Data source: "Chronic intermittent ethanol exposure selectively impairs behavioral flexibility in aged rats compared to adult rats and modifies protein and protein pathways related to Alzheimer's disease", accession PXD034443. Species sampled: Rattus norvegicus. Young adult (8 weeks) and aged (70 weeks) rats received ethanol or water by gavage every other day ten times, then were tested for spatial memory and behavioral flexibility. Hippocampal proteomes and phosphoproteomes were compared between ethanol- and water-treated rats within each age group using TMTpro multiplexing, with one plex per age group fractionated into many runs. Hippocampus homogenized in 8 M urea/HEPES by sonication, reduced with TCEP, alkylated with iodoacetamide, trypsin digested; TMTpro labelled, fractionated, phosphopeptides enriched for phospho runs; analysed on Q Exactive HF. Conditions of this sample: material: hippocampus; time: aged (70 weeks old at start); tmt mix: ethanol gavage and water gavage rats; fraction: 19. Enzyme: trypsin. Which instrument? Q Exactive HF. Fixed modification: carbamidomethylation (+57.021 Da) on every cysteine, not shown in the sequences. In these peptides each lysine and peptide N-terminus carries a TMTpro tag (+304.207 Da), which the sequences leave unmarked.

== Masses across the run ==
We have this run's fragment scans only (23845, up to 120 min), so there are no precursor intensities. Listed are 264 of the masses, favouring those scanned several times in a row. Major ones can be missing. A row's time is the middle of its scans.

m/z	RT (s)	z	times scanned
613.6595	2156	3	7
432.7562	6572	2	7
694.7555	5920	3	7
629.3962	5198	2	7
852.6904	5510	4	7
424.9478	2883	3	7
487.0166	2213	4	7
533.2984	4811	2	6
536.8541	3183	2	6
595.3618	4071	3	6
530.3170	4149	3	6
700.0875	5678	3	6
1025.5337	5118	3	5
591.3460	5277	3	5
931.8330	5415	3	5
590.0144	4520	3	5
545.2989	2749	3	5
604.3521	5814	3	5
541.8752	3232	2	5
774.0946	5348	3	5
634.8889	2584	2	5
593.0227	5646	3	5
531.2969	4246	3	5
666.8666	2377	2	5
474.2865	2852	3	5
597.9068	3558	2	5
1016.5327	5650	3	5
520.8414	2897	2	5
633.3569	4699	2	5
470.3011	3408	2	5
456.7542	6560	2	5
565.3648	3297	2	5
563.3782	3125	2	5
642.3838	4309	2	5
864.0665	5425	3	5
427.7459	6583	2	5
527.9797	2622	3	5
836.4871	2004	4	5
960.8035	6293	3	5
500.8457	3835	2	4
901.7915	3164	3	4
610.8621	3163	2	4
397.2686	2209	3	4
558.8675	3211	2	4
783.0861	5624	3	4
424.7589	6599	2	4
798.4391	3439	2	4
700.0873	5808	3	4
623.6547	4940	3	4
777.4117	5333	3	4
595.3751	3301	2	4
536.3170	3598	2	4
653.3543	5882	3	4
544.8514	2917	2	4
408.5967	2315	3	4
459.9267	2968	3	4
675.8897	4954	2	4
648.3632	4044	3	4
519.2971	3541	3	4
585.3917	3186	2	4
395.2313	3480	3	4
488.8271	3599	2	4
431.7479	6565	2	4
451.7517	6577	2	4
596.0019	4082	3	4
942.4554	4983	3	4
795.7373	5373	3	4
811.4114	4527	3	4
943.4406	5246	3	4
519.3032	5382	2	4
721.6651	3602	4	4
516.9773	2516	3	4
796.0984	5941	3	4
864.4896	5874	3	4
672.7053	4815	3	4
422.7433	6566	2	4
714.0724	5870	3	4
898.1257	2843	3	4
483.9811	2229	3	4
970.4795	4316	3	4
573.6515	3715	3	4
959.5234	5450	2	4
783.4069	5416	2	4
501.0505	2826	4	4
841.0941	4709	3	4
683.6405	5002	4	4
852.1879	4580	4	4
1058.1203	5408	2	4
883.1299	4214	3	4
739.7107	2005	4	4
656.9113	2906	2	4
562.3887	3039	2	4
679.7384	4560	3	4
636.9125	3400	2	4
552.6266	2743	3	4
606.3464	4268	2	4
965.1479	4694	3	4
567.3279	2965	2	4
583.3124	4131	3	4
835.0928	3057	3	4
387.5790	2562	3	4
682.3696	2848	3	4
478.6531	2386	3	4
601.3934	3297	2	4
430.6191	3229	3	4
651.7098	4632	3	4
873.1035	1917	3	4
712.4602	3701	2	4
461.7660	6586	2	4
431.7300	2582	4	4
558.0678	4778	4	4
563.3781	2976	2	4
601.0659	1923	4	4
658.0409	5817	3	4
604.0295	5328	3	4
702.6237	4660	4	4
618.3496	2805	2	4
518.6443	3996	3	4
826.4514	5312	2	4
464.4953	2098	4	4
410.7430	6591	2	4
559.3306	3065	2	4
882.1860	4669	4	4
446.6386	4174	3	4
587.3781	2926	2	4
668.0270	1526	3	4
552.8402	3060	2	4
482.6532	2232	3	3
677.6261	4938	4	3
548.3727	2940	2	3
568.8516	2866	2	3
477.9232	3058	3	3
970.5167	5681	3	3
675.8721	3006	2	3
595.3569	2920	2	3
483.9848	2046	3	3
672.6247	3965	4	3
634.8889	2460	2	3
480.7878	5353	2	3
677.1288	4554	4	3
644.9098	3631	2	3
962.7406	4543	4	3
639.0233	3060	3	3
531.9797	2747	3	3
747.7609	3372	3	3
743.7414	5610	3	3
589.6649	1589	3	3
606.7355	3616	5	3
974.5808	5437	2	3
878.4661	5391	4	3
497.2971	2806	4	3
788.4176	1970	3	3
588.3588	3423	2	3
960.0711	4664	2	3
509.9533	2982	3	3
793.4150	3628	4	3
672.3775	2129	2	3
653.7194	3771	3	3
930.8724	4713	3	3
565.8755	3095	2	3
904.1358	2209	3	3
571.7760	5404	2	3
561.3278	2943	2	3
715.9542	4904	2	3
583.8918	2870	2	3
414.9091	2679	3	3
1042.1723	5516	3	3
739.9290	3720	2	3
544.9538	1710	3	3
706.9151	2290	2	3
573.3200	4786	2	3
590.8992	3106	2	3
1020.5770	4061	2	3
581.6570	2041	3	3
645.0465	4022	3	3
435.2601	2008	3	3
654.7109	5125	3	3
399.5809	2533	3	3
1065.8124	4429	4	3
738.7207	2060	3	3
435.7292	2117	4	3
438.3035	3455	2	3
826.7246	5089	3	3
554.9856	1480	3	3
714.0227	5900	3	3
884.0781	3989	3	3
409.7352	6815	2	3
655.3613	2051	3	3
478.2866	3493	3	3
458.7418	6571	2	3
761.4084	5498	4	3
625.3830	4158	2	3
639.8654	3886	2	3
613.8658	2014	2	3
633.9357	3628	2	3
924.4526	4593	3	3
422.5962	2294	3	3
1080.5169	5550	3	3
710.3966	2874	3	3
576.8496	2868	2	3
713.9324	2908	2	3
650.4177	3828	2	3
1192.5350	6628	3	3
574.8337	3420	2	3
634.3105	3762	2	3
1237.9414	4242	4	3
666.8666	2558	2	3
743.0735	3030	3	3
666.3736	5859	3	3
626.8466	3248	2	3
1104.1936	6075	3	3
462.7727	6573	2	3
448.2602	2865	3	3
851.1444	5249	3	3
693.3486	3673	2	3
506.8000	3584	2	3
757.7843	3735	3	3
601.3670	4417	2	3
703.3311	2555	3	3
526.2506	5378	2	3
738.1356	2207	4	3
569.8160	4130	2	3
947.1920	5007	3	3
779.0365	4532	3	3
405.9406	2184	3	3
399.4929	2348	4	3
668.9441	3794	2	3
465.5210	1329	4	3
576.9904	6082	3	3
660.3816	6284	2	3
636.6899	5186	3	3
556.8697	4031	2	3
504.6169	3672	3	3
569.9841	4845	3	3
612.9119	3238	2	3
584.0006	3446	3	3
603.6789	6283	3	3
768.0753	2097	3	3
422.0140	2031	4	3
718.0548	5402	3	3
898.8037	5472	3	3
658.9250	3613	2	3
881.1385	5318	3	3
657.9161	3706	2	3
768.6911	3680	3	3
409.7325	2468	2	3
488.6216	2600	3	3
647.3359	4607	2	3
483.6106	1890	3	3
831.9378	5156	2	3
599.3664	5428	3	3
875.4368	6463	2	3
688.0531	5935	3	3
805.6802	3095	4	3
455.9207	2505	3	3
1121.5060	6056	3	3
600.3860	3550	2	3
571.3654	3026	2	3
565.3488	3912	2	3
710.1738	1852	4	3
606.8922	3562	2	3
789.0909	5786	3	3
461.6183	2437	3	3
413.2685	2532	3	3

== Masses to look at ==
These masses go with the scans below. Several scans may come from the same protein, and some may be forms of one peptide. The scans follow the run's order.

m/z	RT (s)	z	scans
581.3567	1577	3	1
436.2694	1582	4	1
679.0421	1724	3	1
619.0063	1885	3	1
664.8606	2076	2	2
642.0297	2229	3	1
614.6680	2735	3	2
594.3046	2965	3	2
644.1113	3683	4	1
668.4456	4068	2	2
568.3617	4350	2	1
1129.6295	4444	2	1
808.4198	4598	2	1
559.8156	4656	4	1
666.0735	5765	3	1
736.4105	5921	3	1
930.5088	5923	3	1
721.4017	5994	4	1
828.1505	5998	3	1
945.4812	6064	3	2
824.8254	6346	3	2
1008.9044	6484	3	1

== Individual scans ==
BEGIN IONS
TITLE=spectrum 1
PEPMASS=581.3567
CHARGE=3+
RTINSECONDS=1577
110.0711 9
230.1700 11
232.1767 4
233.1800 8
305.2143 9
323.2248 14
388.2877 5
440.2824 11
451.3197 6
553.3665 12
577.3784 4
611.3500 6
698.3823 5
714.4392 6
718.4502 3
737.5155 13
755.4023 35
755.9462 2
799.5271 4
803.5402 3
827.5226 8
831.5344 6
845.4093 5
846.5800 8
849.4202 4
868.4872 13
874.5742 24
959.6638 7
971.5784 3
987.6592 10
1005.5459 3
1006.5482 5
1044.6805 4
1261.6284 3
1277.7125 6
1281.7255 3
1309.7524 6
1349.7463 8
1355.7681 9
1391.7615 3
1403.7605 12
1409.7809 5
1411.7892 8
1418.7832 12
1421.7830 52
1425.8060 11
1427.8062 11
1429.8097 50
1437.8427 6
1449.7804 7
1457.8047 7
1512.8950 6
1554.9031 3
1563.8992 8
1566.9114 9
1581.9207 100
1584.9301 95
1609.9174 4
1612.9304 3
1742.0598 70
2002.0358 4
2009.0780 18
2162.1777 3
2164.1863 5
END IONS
Top hit: KHIGSCK
Reliability: 99%
Peak annotations: 451.3197 (y1 +K), 611.3500 (y2 +C), 698.3823 (y3 +S), 755.4023 (y4 +G), 868.4872 (y5 +I), 1005.5459 (y6 +H), 737.5155 (b1 +K), 874.5742 (b2 +H), 987.6592 (b3 +I), 1044.6805 (b4 +G), 846.5800 (a2), 959.6638 (a3), 1742.0598 (precursor), 110.0711 (immonium H), 305.2143 (whole tag)

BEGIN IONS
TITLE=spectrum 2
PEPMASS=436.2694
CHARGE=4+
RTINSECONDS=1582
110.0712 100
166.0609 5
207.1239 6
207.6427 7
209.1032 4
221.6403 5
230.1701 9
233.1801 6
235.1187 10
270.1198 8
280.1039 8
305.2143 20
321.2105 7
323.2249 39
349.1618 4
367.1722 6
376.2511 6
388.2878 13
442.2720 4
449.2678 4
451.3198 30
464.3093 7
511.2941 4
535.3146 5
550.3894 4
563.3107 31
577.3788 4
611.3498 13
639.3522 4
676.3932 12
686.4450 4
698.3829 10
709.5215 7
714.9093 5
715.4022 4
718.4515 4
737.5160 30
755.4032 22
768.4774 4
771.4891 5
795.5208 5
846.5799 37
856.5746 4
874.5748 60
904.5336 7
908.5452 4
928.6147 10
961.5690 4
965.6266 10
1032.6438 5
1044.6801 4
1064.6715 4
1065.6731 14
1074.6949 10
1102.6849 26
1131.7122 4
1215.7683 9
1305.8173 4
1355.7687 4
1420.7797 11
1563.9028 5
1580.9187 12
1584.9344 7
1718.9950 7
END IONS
Same neutral mass as scan 1, at another charge and at about the same time. Shared peaks include that scan's b1, b2, b4, y1, y2, y3 and y4.
Top hit: KHIGSCK
Reliability: 99%
Peak annotations: 451.3198 (y1 +K), 611.3498 (y2 +C), 698.3829 (y3 +S), 755.4032 (y4 +G), 737.5160 (b1 +K), 874.5748 (b2 +H), 1044.6801 (b4 +IG), 1131.7122 (b5 +S), 709.5215 (a1), 846.5799 (a2), 110.0712 (immonium H), 305.2143 (whole tag)

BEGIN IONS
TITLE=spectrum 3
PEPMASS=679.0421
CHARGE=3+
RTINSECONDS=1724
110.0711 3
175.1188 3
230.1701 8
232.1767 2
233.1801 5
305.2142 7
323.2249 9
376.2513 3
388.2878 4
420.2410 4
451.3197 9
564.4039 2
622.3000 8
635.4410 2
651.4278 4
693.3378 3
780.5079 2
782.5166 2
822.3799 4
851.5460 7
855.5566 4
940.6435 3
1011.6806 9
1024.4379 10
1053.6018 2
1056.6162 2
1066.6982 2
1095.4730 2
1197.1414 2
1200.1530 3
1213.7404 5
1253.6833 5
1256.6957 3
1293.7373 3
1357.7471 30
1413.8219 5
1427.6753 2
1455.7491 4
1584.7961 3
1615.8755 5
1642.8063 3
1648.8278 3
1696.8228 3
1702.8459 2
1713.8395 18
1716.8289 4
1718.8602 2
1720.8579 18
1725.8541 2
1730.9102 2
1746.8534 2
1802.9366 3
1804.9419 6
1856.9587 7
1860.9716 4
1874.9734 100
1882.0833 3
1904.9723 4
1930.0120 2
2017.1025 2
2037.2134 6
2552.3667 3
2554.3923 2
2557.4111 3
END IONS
Top hit: DSDAESDAGKK
Reliability: 99%
Peak annotations: 451.3197 (y1 +K), 940.6435 (y3 +GK), 1011.6806 (y4 +A), 1213.7404 (y6 +SD), 1413.8219 (y8 +AE), 1615.8755 (y10 +SD), 420.2410 (b1 +D), 622.3000 (b3 +SD), 693.3378 (b4 +A), 822.3799 (b5 +E), 1024.4379 (b7 +SD), 1095.4730 (b8 +A), 1584.7961 (b10 +GK), 305.2142 (whole tag)

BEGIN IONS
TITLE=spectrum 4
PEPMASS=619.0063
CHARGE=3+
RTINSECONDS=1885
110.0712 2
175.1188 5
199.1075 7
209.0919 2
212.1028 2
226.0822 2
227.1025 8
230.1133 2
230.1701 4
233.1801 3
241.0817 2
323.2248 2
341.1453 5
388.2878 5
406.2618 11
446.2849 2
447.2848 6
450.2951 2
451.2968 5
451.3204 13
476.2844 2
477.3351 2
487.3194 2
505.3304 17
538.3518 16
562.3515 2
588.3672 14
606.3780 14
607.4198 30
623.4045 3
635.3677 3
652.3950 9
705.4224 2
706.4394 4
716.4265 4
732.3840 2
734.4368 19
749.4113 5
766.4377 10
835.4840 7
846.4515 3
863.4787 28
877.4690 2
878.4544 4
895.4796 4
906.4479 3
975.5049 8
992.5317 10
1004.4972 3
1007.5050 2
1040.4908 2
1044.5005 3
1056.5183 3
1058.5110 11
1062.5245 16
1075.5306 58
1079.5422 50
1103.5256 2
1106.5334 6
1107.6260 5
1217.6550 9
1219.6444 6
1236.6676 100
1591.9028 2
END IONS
Top hit: TVTQEPENNSK
Reliability: 99%
Peak annotations: 451.3204 (y1 +K), 538.3518 (y2 +S), 652.3950 (y3 +N), 766.4377 (y4 +N), 895.4796 (y5 +E), 992.5317 (y6 +P), 406.2618 (b1 +T), 505.3304 (b2 +V), 606.3780 (b3 +T), 734.4368 (b4 +Q), 863.4787 (b5 +E), 635.3677 (y3-NH3), 749.4113 (y4-NH3), 877.4690 (y5-H2O), 878.4544 (y5-NH3), 975.5049 (y6-NH3), 487.3194 (b2-H2O), 588.3672 (b3-H2O), 716.4265 (b4-H2O), 846.4515 (b5-NH3), 477.3351 (a2), 706.4394 (a4), 835.4840 (a5), 341.1453 (PEN internal)

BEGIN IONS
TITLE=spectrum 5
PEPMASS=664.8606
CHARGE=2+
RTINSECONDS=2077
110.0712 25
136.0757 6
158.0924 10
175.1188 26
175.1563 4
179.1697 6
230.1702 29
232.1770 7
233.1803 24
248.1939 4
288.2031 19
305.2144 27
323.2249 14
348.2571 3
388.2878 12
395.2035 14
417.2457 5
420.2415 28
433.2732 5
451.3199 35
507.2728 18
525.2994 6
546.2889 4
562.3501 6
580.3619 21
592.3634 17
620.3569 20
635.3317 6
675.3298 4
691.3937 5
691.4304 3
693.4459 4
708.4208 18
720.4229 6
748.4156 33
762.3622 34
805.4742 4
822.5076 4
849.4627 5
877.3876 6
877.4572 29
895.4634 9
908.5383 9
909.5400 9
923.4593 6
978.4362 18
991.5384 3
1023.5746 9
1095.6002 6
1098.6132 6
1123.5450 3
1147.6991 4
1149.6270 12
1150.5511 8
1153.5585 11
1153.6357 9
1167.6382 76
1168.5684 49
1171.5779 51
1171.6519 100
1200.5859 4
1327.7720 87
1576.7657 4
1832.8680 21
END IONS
Top hit: TVSVNEGYR
Reliability: 90%
Peak annotations: 175.1188 (y1 +R), 395.2035 (y3 +GY), 923.4593 (y8), 592.3634 (b3 +TVS), 691.4304 (b4 +V), 805.4742 (b5 +N), 991.5384 (b7 +EG), 158.0924 (y1-NH3), 136.0757 (immonium Y), 305.2144 (whole tag)

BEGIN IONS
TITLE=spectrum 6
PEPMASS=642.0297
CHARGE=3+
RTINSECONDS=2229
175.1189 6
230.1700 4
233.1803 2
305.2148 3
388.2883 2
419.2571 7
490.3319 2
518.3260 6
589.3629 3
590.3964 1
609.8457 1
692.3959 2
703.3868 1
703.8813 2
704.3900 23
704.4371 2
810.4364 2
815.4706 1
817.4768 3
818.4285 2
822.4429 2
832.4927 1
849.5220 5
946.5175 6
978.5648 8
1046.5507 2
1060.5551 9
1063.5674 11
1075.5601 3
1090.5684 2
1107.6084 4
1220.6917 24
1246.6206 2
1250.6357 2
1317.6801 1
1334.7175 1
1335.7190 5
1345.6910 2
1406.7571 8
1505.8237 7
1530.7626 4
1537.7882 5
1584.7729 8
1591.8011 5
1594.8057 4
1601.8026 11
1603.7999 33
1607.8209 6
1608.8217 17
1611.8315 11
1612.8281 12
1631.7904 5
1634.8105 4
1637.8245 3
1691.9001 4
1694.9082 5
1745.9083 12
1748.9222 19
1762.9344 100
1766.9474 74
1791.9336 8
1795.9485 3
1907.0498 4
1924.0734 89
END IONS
Top hit: NVADLEEQNKR
Reliability: 99%
Peak annotations: 175.1189 (y1 +R), 849.5220 (y4 +QNK), 978.5648 (y5 +E), 1107.6084 (y6 +E), 1220.6917 (y7 +L), 1335.7190 (y8 +D), 1406.7571 (y9 +A), 703.8813 (y9²⁺), 1505.8237 (y10 +V), 419.2571 (b1 +N), 518.3260 (b2 +V), 589.3629 (b3 +A), 704.3900 (b4 +D), 817.4768 (b5 +L), 946.5175 (b6 +E), 1075.5601 (b7 +E), 590.3964 (y2-NH3), 704.4371 (y3-NH3), 832.4927 (y4-NH3), 490.3319 (a2), 1924.0734 (precursor), 305.2148 (whole tag)

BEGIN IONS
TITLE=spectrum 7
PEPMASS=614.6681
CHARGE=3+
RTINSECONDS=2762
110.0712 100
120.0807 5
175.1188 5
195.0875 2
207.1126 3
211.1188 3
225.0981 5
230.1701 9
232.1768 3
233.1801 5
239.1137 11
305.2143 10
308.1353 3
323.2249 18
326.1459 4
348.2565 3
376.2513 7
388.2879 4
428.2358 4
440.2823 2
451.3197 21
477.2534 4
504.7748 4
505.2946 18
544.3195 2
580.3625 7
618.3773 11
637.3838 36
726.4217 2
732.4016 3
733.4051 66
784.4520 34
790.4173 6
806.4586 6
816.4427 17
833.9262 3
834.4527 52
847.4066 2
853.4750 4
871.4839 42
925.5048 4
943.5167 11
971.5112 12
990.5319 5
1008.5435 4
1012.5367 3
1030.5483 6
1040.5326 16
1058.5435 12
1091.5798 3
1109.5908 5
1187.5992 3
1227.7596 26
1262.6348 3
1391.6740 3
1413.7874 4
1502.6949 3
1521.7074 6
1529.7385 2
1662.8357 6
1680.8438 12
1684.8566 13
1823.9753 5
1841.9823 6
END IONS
Top hit: AEIDTHSFGEK
Reliability: 99%
Peak annotations: 451.3197 (y1 +K), 580.3625 (y2 +E), 637.3838 (y3 +G), 784.4520 (y4 +F), 871.4839 (y5 +S), 1008.5435 (y6 +H), 504.7748 (y6²⁺), 1109.5908 (y7 +T), 376.2513 (b1 +A), 505.2946 (b2 +E), 618.3773 (b3 +I), 733.4051 (b4 +D), 834.4527 (b5 +T), 971.5112 (b6 +H), 1058.5435 (b7 +S), 1262.6348 (b9 +FG), 1391.6740 (b10 +E), 853.4750 (y5-H2O), 990.5319 (y6-H2O), 1091.5798 (y7-H2O), 816.4427 (b5-H2O), 477.2534 (b6-H2O²⁺), 1040.5326 (b7-H2O), 1187.5992 (b8-H2O), 348.2565 (a1), 806.4586 (a5), 943.5167 (a6), 1030.5483 (a7), 1841.9823 (precursor), 211.1188 (TH-CO internal), 225.0981 (HS internal), 239.1137 (TH internal), 308.1353 (THS-H2O internal), 326.1459 (THS internal), 110.0712 (immonium H), 120.0807 (immonium F), 305.2143 (whole tag)

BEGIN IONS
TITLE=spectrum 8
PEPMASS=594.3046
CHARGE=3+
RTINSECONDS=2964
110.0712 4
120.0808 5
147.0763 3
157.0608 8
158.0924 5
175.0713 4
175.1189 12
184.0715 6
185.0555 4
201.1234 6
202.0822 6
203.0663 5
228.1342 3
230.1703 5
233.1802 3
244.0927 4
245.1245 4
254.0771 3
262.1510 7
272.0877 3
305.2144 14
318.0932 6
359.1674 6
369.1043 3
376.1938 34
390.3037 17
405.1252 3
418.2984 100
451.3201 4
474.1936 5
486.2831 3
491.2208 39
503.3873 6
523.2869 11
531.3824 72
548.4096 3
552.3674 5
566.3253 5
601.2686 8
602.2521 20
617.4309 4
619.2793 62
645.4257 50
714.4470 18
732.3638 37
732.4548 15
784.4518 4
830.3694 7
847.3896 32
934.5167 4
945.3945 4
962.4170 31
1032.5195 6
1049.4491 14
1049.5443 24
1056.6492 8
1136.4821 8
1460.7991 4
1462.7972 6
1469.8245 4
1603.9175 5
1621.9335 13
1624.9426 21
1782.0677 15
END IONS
Top hit: LINSSDDLQDNSR
Reliability: 99%
Peak annotations: 175.1189 (y1 +R), 262.1510 (y2 +S), 376.1938 (y3 +N), 491.2208 (y4 +D), 619.2793 (y5 +Q), 732.3638 (y6 +L), 847.3896 (y7 +D), 962.4170 (y8 +D), 1049.4491 (y9 +S), 1136.4821 (y10 +S), 418.2984 (b1 +L), 531.3824 (b2 +I), 645.4257 (b3 +N), 732.4548 (b4 +S), 934.5167 (b6 +SD), 1049.5443 (b7 +D), 158.0924 (y1-NH3), 245.1245 (y2-NH3), 359.1674 (y3-NH3), 474.1936 (y4-NH3), 601.2686 (y5-H2O), 602.2521 (y5-NH3), 830.3694 (y7-NH3), 945.3945 (y8-NH3), 714.4470 (b4-H2O), 1032.5195 (b7-NH3), 390.3037 (a1), 503.3873 (a2), 617.4309 (a3), 147.0763 (SS-CO internal), 157.0608 (SS-H2O internal), 175.0713 (SS internal), 184.0715 (NS-H2O internal), 185.0555 (SD-H2O internal), 202.0822 (NS internal), 203.0663 (SD internal), 228.1342 (IN internal), 244.0927 (QD internal), 318.0932 (SDD internal), 405.1252 (SSDD internal), 305.2144 (whole tag)

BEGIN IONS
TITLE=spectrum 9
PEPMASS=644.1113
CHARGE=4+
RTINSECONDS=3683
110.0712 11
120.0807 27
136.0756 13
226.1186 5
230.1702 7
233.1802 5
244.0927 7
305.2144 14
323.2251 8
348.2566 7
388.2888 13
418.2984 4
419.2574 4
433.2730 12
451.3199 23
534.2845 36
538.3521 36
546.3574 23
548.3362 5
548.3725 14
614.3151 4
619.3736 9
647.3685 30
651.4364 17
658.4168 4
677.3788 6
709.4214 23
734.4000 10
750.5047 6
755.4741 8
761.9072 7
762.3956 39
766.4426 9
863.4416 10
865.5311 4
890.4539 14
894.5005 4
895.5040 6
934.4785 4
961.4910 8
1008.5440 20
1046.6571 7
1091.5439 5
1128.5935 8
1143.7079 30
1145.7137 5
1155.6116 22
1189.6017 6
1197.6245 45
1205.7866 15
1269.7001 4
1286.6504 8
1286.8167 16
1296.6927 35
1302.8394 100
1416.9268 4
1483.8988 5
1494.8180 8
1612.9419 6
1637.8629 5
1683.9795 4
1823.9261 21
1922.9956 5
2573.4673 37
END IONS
Top hit: NDLDQAEDKADVLSK
Reliability: 99%
Peak annotations: 451.3199 (y1 +K), 538.3521 (y2 +S), 651.4364 (y3 +L), 750.5047 (y4 +V), 865.5311 (y5 +D), 433.2730 (y5²⁺), 1483.8988 (y8 +DKA), 1612.9419 (y9 +E), 1683.9795 (y10 +A), 419.2574 (b1 +N), 534.2845 (b2 +D), 647.3685 (b3 +L), 762.3956 (b4 +D), 890.4539 (b5 +Q), 961.4910 (b6 +A), 1637.8629 (b9 +EDK), 1823.9261 (b11 +AD), 1922.9956 (b12 +V), 619.3736 (a3), 734.4000 (a4), 677.3788 (EDK internal), 305.2144 (whole tag)
Likely also present: QIYGQNFIPPKQPK (4+, m/z 643.39): 546.3574 (b2), 548.3725 (y2), 709.4214 (b3), 766.4426 (b4), 894.5005 (b5), 1008.5440 (b6), 1155.6116 (b7), 1205.7866 (y5), 1302.8394 (y6)

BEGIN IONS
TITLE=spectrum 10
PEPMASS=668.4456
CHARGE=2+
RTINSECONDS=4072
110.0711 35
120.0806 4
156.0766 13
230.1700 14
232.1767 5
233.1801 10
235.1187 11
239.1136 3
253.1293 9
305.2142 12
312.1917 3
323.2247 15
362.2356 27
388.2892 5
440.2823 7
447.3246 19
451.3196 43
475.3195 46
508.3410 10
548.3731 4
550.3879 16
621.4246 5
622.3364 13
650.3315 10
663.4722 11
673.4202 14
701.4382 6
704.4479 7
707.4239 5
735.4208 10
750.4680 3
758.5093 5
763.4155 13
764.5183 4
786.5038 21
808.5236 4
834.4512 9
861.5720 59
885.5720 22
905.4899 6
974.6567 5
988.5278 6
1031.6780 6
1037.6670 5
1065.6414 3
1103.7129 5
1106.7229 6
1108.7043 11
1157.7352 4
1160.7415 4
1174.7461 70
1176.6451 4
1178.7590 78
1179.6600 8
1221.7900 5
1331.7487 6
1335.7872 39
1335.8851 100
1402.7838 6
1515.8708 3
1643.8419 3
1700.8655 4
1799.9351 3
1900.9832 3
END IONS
Top hit: GLPTLVK
Reliability: 99%
Peak annotations: 451.3196 (y1 +K), 550.3879 (y2 +V), 663.4722 (y3 +L), 764.5183 (y4 +T), 861.5720 (y5 +P), 974.6567 (y6 +L), 362.2356 (b1 +G), 475.3195 (b2 +L), 673.4202 (b4 +PT), 786.5038 (b5 +L), 885.5720 (b6 +V), 447.3246 (a2), 758.5093 (a5), 1335.8851 (precursor), 312.1917 (LPT internal), 305.2142 (whole tag)

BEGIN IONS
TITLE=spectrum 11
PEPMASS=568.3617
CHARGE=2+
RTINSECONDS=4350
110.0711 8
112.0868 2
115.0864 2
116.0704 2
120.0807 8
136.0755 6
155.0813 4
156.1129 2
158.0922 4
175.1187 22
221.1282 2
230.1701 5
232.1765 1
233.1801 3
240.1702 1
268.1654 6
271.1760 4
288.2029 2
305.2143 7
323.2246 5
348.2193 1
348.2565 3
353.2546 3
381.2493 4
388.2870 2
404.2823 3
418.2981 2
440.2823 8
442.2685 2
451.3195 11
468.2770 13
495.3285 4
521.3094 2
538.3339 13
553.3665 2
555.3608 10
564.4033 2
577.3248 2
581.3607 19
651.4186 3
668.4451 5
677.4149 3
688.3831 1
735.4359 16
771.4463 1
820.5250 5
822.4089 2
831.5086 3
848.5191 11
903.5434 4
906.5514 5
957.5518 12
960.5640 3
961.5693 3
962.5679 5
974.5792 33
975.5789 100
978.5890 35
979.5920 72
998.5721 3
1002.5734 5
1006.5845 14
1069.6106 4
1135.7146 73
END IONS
Top hit: YLPGLLR
Reliability: 85%
Not ruled out: YIPGLLR, 10%
Peak annotations, assuming the first: 175.1187 (y1 +R), 288.2029 (y2 +L), 555.3608 (y5 +PGL), 668.4451 (y6 +L), 468.2770 (b1 +Y), 581.3607 (b2 +L), 735.4359 (b4 +PG), 848.5191 (b5 +L), 158.0922 (y1-NH3), 271.1760 (y2-NH3), 538.3339 (y5-NH3), 651.4186 (y6-NH3), 440.2823 (a1), 553.3665 (a2), 820.5250 (a5), 1135.7146 (precursor), 268.1654 (LPG internal), 381.2493 (LPGL internal), 112.0868 (immonium R-NH3), 136.0755 (immonium Y), 305.2143 (whole tag)

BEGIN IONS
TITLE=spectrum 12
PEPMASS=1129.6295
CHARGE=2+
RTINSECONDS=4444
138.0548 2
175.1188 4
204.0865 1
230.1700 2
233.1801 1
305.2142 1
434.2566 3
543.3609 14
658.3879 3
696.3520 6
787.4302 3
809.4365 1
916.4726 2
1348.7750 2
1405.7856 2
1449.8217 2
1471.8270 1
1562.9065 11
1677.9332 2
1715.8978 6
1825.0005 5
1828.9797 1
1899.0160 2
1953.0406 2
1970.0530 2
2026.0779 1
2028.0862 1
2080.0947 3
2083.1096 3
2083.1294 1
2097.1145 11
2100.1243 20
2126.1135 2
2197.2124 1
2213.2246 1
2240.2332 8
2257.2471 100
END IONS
Top hit: EFDLTKEEDLAALR
Reliability: 99%
Peak annotations: 175.1188 (y1 +R), 543.3609 (y5), 658.3879 (y6 +D), 787.4302 (y7 +E), 916.4726 (y8 +E), 1348.7750 (y9 +K), 1449.8217 (y10 +T), 1562.9065 (y11 +L), 1677.9332 (y12 +D), 1825.0005 (y13 +F), 434.2566 (b1 +E), 696.3520 (b3 +FD), 809.4365 (b4 +L), 1471.8270 (b7 +TKE), 1715.8978 (b9 +ED), 1828.9797 (b10 +L), 1953.0406 (b12-H2O), 305.2142 (whole tag)

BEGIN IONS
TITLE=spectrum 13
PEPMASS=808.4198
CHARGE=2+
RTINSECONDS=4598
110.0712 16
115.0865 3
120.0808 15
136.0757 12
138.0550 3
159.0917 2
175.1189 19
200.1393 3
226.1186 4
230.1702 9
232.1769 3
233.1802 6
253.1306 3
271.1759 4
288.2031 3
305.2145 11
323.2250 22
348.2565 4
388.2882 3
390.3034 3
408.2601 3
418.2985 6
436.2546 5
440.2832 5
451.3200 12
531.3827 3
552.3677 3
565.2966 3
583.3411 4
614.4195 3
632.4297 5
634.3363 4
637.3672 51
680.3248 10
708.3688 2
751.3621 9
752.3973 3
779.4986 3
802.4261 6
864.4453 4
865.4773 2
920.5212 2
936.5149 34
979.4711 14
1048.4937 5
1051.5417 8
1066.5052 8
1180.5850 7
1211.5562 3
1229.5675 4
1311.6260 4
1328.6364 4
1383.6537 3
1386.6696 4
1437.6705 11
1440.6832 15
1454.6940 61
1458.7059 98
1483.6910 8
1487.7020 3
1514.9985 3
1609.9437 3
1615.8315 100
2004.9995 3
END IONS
Top hit: MEDALDSYVIR
Reliability: 99%
Peak annotations: 175.1189 (y1 +R), 288.2031 (y2 +I), 637.3672 (y5 +SYV), 752.3973 (y6 +D), 865.4773 (y7 +L), 936.5149 (y8 +A), 1051.5417 (y9 +D), 1180.5850 (y10 +E), 436.2546 (b1 +M), 565.2966 (b2 +E), 680.3248 (b3 +D), 751.3621 (b4 +A), 864.4453 (b5 +L), 979.4711 (b6 +D), 1066.5052 (b7 +S), 1229.5675 (b8 +Y), 1328.6364 (b9 +V), 271.1759 (y2-NH3), 1048.4937 (b7-H2O), 1211.5562 (b8-H2O), 408.2601 (a1), 1615.8315 (precursor), 136.0757 (immonium Y), 305.2145 (whole tag)

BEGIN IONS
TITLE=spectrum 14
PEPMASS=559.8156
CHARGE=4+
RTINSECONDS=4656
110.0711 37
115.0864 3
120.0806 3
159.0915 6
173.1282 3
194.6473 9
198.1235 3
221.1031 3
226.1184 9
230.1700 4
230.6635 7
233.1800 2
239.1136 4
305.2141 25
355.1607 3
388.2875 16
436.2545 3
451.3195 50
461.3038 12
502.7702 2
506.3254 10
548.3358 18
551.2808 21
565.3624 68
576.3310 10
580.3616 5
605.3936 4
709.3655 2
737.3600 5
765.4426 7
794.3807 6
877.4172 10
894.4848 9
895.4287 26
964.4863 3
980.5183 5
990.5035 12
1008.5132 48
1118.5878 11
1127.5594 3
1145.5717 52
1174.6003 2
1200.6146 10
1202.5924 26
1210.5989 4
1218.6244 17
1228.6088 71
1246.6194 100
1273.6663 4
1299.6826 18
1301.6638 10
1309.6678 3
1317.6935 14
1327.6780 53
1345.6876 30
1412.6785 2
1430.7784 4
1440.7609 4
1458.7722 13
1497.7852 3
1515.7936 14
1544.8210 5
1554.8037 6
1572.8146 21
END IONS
Top hit: MDWGTLHTVIGGVNK
Reliability: 99%
Peak annotations: 451.3195 (y1 +K), 565.3624 (y2 +N), 436.2545 (b1 +M), 551.2808 (b2 +D), 737.3600 (b3 +W), 794.3807 (b4 +G), 895.4287 (b5 +T), 1008.5132 (b6 +L), 1145.5717 (b7 +H), 1246.6194 (b8 +T), 1345.6876 (b9 +V), 1458.7722 (b10 +I), 1515.7936 (b11 +G), 1572.8146 (b12 +G), 548.3358 (y2-NH3), 877.4172 (b5-H2O), 990.5035 (b6-H2O), 1127.5594 (b7-H2O), 1228.6088 (b8-H2O), 1327.6780 (b9-H2O), 1440.7609 (b10-H2O), 1497.7852 (b11-H2O), 1554.8037 (b12-H2O), 709.3655 (a3), 980.5183 (a6), 1218.6244 (a8), 1317.6935 (a9), 1430.7784 (a10), 1544.8210 (a12), 221.1031 (HT-H2O internal), 239.1136 (HT internal), 110.0711 (immonium H), 159.0915 (immonium W), 305.2141 (whole tag)

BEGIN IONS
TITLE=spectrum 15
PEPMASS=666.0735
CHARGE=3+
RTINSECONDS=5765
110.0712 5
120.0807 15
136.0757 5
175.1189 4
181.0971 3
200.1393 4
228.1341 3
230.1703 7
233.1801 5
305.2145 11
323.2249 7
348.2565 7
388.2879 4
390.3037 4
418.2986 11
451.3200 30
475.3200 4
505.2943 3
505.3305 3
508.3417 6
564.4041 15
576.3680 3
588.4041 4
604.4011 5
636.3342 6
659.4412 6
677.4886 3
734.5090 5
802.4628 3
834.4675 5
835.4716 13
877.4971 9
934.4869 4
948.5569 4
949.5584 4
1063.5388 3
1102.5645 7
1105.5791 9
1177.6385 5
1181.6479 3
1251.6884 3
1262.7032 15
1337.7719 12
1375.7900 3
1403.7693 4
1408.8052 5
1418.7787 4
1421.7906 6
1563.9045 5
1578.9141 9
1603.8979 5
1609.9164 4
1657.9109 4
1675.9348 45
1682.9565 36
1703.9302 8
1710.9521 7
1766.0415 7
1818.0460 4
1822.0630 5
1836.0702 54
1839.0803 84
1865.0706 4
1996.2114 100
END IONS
Top hit: LGIAPQIQDLLGK + a sodium ion in place of a proton (+21.982 Da) (site open)
Reliability: 90%
Peak annotations: 451.3200 (y1 +K), 508.3417 (y2 +G), 734.5090 (y4 +LL), 1337.7719 (y9), 1408.8052 (y10 +A), 1578.9141 (y12 +GI), 418.2986 (b1 +L), 475.3200 (b2 +G), 588.4041 (b3 +I), 659.4412 (b4 +A), 1262.7032 (b9), 1375.7900 (b10 +L), 604.4011 (y3-NH3), 390.3037 (a1), 1996.2114 (precursor), 305.2145 (whole tag)

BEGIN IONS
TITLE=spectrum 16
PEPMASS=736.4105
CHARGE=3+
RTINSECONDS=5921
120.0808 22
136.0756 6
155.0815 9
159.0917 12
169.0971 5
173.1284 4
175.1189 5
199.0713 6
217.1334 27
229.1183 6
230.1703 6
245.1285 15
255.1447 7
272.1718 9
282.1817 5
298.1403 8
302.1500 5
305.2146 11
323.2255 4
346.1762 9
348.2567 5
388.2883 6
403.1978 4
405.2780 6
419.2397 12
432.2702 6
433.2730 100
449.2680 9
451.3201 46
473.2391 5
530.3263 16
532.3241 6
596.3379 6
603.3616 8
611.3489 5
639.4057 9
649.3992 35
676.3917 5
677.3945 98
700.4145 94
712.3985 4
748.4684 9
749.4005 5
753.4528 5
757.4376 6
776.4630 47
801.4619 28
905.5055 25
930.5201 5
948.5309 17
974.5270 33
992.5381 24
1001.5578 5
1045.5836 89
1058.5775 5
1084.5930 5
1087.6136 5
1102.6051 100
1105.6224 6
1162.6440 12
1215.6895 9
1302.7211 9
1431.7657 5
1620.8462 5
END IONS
Top hit: QPFVESLGPFTPAIFPR
Reliability: 99%
Peak annotations: 175.1189 (y1 +R), 272.1718 (y2 +P), 419.2397 (y3 +F), 532.3241 (y4 +I), 603.3616 (y5 +A), 700.4145 (y6 +P), 801.4619 (y7 +T), 948.5309 (y8 +F), 1045.5836 (y9 +P), 1102.6051 (y10 +G), 1215.6895 (y11 +L), 1302.7211 (y12 +S), 1431.7657 (y13 +E), 433.2730 (b1 +Q), 530.3263 (b2 +P), 677.3945 (b3 +F), 776.4630 (b4 +V), 905.5055 (b5 +E), 992.5381 (b6 +S), 1105.6224 (b7 +L), 1162.6440 (b8 +G), 255.1447 (y2-NH3), 930.5201 (y8-H2O), 1084.5930 (y10-H2O), 974.5270 (b6-H2O), 1087.6136 (b7-H2O), 405.2780 (a1), 649.3992 (a3), 748.4684 (a4), 155.0815 (GP internal), 169.0971 (PA internal), 217.1334 (PF-CO internal), 229.1183 (VE internal), 245.1285 (PF internal), 282.1817 (PAI internal), 302.1500 (GPF internal), 346.1762 (PFT internal), 403.1978 (GPFT internal), 473.2391 (PFVE internal), 120.0808 (immonium F), 305.2146 (whole tag)

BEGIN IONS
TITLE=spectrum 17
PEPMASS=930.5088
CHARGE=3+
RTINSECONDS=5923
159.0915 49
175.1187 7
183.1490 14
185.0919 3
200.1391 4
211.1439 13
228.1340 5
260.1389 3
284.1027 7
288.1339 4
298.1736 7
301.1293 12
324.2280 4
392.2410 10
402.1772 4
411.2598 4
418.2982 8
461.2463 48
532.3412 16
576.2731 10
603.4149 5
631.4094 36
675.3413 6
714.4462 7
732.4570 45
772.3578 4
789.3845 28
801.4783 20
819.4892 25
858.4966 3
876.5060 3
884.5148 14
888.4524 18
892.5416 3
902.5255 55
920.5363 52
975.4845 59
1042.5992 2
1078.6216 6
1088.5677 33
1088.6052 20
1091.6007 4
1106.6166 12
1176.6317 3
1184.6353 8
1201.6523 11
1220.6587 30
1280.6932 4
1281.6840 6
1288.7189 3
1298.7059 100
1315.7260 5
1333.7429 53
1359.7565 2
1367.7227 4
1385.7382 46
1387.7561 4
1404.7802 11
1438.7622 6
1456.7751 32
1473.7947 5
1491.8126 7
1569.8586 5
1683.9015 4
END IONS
Top hit: LNVTSTWNLASPLLSVNVDGTQR
Reliability: 99%
Peak annotations: 175.1187 (y1 +R), 461.2463 (y4 +GTQ), 576.2731 (y5 +D), 675.3413 (y6 +V), 789.3845 (y7 +N), 888.4524 (y8 +V), 975.4845 (y9 +S), 1088.5677 (y10 +L), 1201.6523 (y11 +L), 1298.7059 (y12 +P), 1385.7382 (y13 +S), 1456.7751 (y14 +A), 1569.8586 (y15 +L), 1683.9015 (y16 +N), 418.2982 (b1 +L), 532.3412 (b2 +N), 631.4094 (b3 +V), 732.4570 (b4 +T), 819.4892 (b5 +S), 920.5363 (b6 +T), 1106.6166 (b7 +W), 1220.6587 (b8 +N), 1333.7429 (b9 +L), 1404.7802 (b10 +A), 1491.8126 (b11 +S), 772.3578 (y7-NH3), 1184.6353 (y11-NH3), 1280.6932 (y12-H2O), 1281.6840 (y12-NH3), 1367.7227 (y13-H2O), 1438.7622 (y14-H2O), 714.4462 (b4-H2O), 801.4783 (b5-H2O), 902.5255 (b6-H2O), 1088.6052 (b7-H2O), 1315.7260 (b9-H2O), 1387.7561 (b10-NH3), 1473.7947 (b11-H2O), 603.4149 (a3), 892.5416 (a6), 1078.6216 (a7), 183.1490 (PL-CO internal), 185.0919 (SP internal), 200.1391 (NL-CO internal), 211.1439 (PL internal), 228.1340 (NL internal), 260.1389 (TW-CO internal), 288.1339 (TW internal), 298.1736 (SPL internal), 301.1293 (WN internal), 324.2280 (PLL internal), 402.1772 (TWN internal), 411.2598 (SPLL internal), 159.0915 (immonium W)

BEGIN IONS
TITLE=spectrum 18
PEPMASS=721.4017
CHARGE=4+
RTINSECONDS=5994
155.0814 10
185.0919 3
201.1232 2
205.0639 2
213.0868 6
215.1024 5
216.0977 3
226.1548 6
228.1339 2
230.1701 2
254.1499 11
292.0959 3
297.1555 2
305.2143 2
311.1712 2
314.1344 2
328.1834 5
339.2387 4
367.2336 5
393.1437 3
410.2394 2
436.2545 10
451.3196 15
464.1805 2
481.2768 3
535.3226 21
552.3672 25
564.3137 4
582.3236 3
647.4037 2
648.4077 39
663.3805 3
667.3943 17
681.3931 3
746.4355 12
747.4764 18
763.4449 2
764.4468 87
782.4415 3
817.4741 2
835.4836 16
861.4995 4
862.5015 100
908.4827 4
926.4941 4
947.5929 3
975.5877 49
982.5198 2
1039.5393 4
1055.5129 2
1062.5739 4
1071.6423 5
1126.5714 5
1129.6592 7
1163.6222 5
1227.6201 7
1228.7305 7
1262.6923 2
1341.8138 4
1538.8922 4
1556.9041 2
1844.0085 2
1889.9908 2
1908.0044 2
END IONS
Top hit: MVLVDLPGVINTVTSGM(ox)APDTK
Reliability: 99%
Peak annotations: 451.3196 (y1 +K), 552.3672 (y2 +T), 667.3943 (y3 +D), 764.4468 (y4 +P), 835.4836 (y5 +A), 982.5198 (y6 +M(ox)), 1039.5393 (y7 +G), 1126.5714 (y8 +S), 1227.6201 (y9 +T), 1908.0044 (y16), 436.2545 (b1 +M), 535.3226 (b2 +V), 648.4077 (b3 +L), 747.4764 (b4 +V), 862.5015 (b5 +D), 975.5877 (b6 +L), 1129.6592 (b8 +PG), 1228.7305 (b9 +V), 1341.8138 (b10 +I), 1556.9041 (b12 +NT), 746.4355 (y4-H2O), 817.4741 (y5-H2O), 1062.5739 (y8-CH4SO), 1163.6222 (y9-CH4SO), 1262.6923 (y10-CH4SO), 1844.0085 (y16-CH4SO), 1889.9908 (y16-H2O), 1538.8922 (b12-H2O), 947.5929 (a6), 155.0814 (PG internal), 185.0919 (PD-CO internal), 201.1232 (TV internal), 205.0639 (GM(ox) internal), 213.0868 (PD internal), 215.1024 (VD internal), 216.0977 (NT internal), 228.1339 (IN internal), 254.1499 (PGV internal), 292.0959 (SGM(ox) internal), 314.1344 (PDT internal), 367.2336 (LPGV internal), 393.1437 (TSGM(ox) internal), 481.2768 (PGVIN internal), 582.3236 (PGVINT internal), 305.2143 (whole tag)

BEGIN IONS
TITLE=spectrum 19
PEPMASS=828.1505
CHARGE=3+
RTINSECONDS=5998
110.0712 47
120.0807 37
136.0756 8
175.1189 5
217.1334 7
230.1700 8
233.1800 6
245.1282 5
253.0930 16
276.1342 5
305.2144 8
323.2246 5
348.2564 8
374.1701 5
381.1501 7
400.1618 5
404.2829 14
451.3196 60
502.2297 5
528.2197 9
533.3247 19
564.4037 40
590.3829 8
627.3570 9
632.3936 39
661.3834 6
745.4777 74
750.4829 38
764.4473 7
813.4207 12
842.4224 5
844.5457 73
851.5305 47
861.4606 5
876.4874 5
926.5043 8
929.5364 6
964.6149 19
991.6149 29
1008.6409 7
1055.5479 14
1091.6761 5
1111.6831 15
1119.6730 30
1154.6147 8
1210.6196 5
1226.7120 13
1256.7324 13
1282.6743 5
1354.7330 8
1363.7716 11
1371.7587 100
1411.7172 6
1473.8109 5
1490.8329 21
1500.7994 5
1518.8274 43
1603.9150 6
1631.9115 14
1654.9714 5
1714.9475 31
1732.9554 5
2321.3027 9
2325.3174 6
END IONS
Top hit: VEVLVFQHDFLTWIK
Reliability: 99%
Peak annotations: 451.3196 (y1 +K), 564.4037 (y2 +I), 750.4829 (y3 +W), 851.5305 (y4 +T), 964.6149 (y5 +L), 1111.6831 (y6 +F), 1226.7120 (y7 +D), 1363.7716 (y8 +H), 404.2829 (b1 +V), 533.3247 (b2 +E), 632.3936 (b3 +V), 745.4777 (b4 +L), 844.5457 (b5 +V), 991.6149 (b6 +F), 1119.6730 (b7 +Q), 1256.7324 (b8 +H), 1371.7587 (b9 +D), 1518.8274 (b10 +F), 1631.9115 (b11 +L), 1732.9554 (b12 +T), 1473.8109 (y9-H2O), 1354.7330 (b9-NH3), 1714.9475 (b12-H2O), 1091.6761 (a7), 1490.8329 (a10), 1603.9150 (a11), 253.0930 (HD internal), 276.1342 (FQ internal), 381.1501 (QHD internal), 400.1618 (HDF internal), 528.2197 (FQHD internal), 110.0712 (immonium H), 120.0807 (immonium F), 305.2144 (whole tag)

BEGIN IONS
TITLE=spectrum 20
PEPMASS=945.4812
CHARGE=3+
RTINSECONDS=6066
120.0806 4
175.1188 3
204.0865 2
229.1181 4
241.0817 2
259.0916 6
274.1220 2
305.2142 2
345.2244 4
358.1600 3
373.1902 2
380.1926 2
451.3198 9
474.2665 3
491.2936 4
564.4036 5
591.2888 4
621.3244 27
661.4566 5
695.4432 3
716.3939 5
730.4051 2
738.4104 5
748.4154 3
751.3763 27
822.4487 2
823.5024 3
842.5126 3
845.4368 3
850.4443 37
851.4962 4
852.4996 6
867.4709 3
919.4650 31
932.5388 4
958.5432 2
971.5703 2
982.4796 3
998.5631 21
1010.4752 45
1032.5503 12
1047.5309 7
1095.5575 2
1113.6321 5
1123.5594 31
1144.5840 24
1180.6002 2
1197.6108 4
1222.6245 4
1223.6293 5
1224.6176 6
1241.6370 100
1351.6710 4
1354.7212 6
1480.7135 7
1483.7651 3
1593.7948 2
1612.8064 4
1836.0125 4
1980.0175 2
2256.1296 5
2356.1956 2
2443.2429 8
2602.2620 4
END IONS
Top hit: WMEVCLVEELPPTTELEEGLR
Reliability: 99%
Peak annotations: 175.1188 (y1 +R), 345.2244 (y3 +GL), 474.2665 (y4 +E), 716.3939 (y6 +LE), 845.4368 (y7 +E), 1047.5309 (y9 +TT), 1144.5840 (y10 +P), 1241.6370 (y11 +P), 621.3244 (y11²⁺), 1354.7212 (y12 +L), 1483.7651 (y13 +E), 1612.8064 (y14 +E), 491.2936 (b1 +W), 751.3763 (b3 +ME), 850.4443 (b4 +V), 1010.4752 (b5 +C), 1123.5594 (b6 +L), 1222.6245 (b7 +V), 1351.6710 (b8 +E), 1480.7135 (b9 +E), 1593.7948 (b10 +L), 1223.6293 (y11-H2O), 1224.6176 (y11-NH3), 822.4487 (a4), 982.4796 (a5), 1095.5575 (a6), 229.1181 (EV internal), 241.0817 (EE-H2O internal), 259.0916 (EE internal), 274.1220 (CL internal), 358.1600 (VEE internal), 373.1902 (VCL internal), 305.2142 (whole tag)
Likely also present: FTQGLFPPGQGATIGVDFMIK (3+, m/z 944.86): 451.3198 (y1), 564.4036 (y2), 695.4432 (y3), 738.4104 (b4), 842.5126 (y4), 851.4962 (b5), 998.5631 (b6), 1113.6321 (y7)

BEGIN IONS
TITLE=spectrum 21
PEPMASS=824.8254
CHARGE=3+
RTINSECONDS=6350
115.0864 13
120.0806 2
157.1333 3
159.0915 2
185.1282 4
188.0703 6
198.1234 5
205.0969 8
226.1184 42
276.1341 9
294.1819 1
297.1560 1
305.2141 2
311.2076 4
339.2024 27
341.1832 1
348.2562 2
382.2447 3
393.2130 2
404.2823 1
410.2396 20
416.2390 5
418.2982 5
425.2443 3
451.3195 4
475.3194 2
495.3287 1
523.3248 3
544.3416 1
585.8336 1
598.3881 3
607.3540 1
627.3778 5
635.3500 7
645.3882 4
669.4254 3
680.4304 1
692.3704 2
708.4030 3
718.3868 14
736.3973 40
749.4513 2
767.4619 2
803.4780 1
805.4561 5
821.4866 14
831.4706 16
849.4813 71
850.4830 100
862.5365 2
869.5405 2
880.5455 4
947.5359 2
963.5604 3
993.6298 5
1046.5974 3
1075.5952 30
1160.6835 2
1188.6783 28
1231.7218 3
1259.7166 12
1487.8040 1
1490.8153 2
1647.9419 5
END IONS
Top hit: VYISLLPLDDGLSLAFK
Reliability: 90%
Peak annotations: 451.3195 (y1 +K), 598.3881 (y2 +F), 669.4254 (y3 +A), 869.5405 (y5 +SL), 635.3500 (y9²⁺), 404.2823 (b1 +V), 680.4304 (b3 +YI), 767.4619 (b4 +S), 880.5455 (b5 +L), 993.6298 (b6 +L), 749.4513 (b4-H2O), 862.5365 (b5-H2O), 120.0806 (immonium F), 305.2141 (whole tag)

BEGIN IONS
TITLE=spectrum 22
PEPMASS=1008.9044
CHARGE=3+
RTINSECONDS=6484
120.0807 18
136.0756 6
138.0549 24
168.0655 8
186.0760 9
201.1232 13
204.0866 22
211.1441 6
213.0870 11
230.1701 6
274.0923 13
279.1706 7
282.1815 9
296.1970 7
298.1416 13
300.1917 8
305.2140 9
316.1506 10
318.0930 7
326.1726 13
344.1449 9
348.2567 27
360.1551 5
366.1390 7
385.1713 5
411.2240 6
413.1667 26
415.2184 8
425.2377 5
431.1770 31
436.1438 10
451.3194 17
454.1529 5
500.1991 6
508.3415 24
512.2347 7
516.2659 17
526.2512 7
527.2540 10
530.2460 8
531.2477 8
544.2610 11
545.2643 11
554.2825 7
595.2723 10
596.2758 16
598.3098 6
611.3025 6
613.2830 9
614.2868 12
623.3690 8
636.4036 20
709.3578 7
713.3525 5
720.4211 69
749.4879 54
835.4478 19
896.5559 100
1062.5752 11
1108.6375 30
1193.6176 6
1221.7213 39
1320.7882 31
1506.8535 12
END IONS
Top hit: FALIFPDLVEGLVLMNIDPN(deam)GK
Reliability: 99%
Peak annotations: 451.3194 (y1 +K), 508.3415 (y2 +G), 623.3690 (y3 +N(deam)), 720.4211 (y4 +P), 835.4478 (y5 +D), 1062.5752 (y7 +NI), 1193.6176 (y8 +M), 636.4036 (b3 +FAL), 749.4879 (b4 +I), 896.5559 (b5 +F), 1108.6375 (b7 +PD), 1221.7213 (b8 +L), 1320.7882 (b9 +V), 1506.8535 (b11 +EG), 213.0870 (PD internal), 326.1726 (PDL internal), 360.1551 (FPD internal), 425.2377 (PDLV internal), 554.2825 (PDLVE internal), 611.3025 (PDLVEG internal), 120.0807 (immonium F), 305.2140 (whole tag)

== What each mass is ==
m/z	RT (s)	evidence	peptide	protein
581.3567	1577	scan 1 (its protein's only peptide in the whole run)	KHIGSCK	Hint3 (rests on one peptide)
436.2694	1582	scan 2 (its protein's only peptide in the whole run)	KHIGSCK	Hint3 (rests on one peptide)
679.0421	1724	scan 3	DSDAESDAGKK	Mtcl3
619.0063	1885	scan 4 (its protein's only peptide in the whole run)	TVTQEPENNSK	Abcd2 (rests on one peptide)
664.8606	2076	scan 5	TVSVNEGYR	Mtmr12
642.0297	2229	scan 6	NVADLEEQNKR	Mtcl3
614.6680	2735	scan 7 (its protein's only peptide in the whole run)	AEIDTHSFGEK	Bnip3 (rests on one peptide)
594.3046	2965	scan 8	LINSSDDLQDNSR	Mtmr12
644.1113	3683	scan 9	NDLDQAEDKADVLSK	Rabgap1l
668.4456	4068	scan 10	GLPTLVK	Rabgap1l
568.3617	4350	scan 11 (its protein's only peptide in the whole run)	YLPGLLR	Ryr3 (rests on one peptide)
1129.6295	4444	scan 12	EFDLTKEEDLAALR	Opa1
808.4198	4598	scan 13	MEDALDSYVIR	Pcca
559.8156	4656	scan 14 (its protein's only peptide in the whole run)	MDWGTLHTVIGGVNK	Gjb6 (rests on one peptide)
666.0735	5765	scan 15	LGIAPQIQDLLGK and a sodium ion in place of a proton (+21.982 Da), position not fixed by the fragments	Iqgap2
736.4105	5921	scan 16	QPFVESLGPFTPAIFPR	Agt
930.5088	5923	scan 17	LNVTSTWNLASPLLSVNVDGTQR	Pcca
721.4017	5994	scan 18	MVLVDLPGVINTVTSGM(ox)APDTK	Opa1
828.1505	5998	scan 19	VEVLVFQHDFLTWIK	Agt
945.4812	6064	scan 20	WMEVCLVEELPPTTELEEGLR	Iqgap2
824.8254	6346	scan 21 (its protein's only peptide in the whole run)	VYISLLPLDDGLSLAFK	Comtd1 (rests on one peptide)
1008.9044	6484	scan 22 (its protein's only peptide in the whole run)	FALIFPDLVEGLVLMNIDPN(deam)GK	Ndrg4 (or a close relative) (rests on one peptide)

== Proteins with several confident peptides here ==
- Scans 3 and 6: 2 peptides of MTCL family member 3 (Mtcl3, A0ABK0L8H3). These scans cover residues 659-669 and 747-757 of its 974 residues.
- Scans 5 and 8: 2 peptides of Myotubularin-related protein 12 (Mtmr12, Q5FVM6). These scans cover residues 227-235 and 599-611 of its 748 residues.
- Scans 9 and 10: 2 peptides of RAB GTPase activating protein 1-like (Rabgap1l, A0A8I6AXS5). These scans cover residues 530-536 and 844-858 of its 1051 residues.
- Scans 12 and 18: 2 peptides of Dynamin-like GTPase OPA1, mitochondrial (Opa1, Q2TA68). These scans cover residues 347-360 and 394-415 of its 960 residues.
- Scans 13 and 17: 2 peptides of Propionyl-CoA carboxylase alpha chain, mitochondrial (Pcca, P14882). These scans cover residues 475-485 and 599-621 of its 737 residues.
- Scans 15 and 20: 2 peptides of IQ motif containing GTPase activating protein 2 (Iqgap2, A0A8I6AM38). These scans cover residues 50-70 and 159-171 of its 1575 residues.
- Scans 16 and 19: 2 peptides of Angiotensinogen (Agt, P01015). These scans cover residues 211-227 and 347-361 of its 477 residues.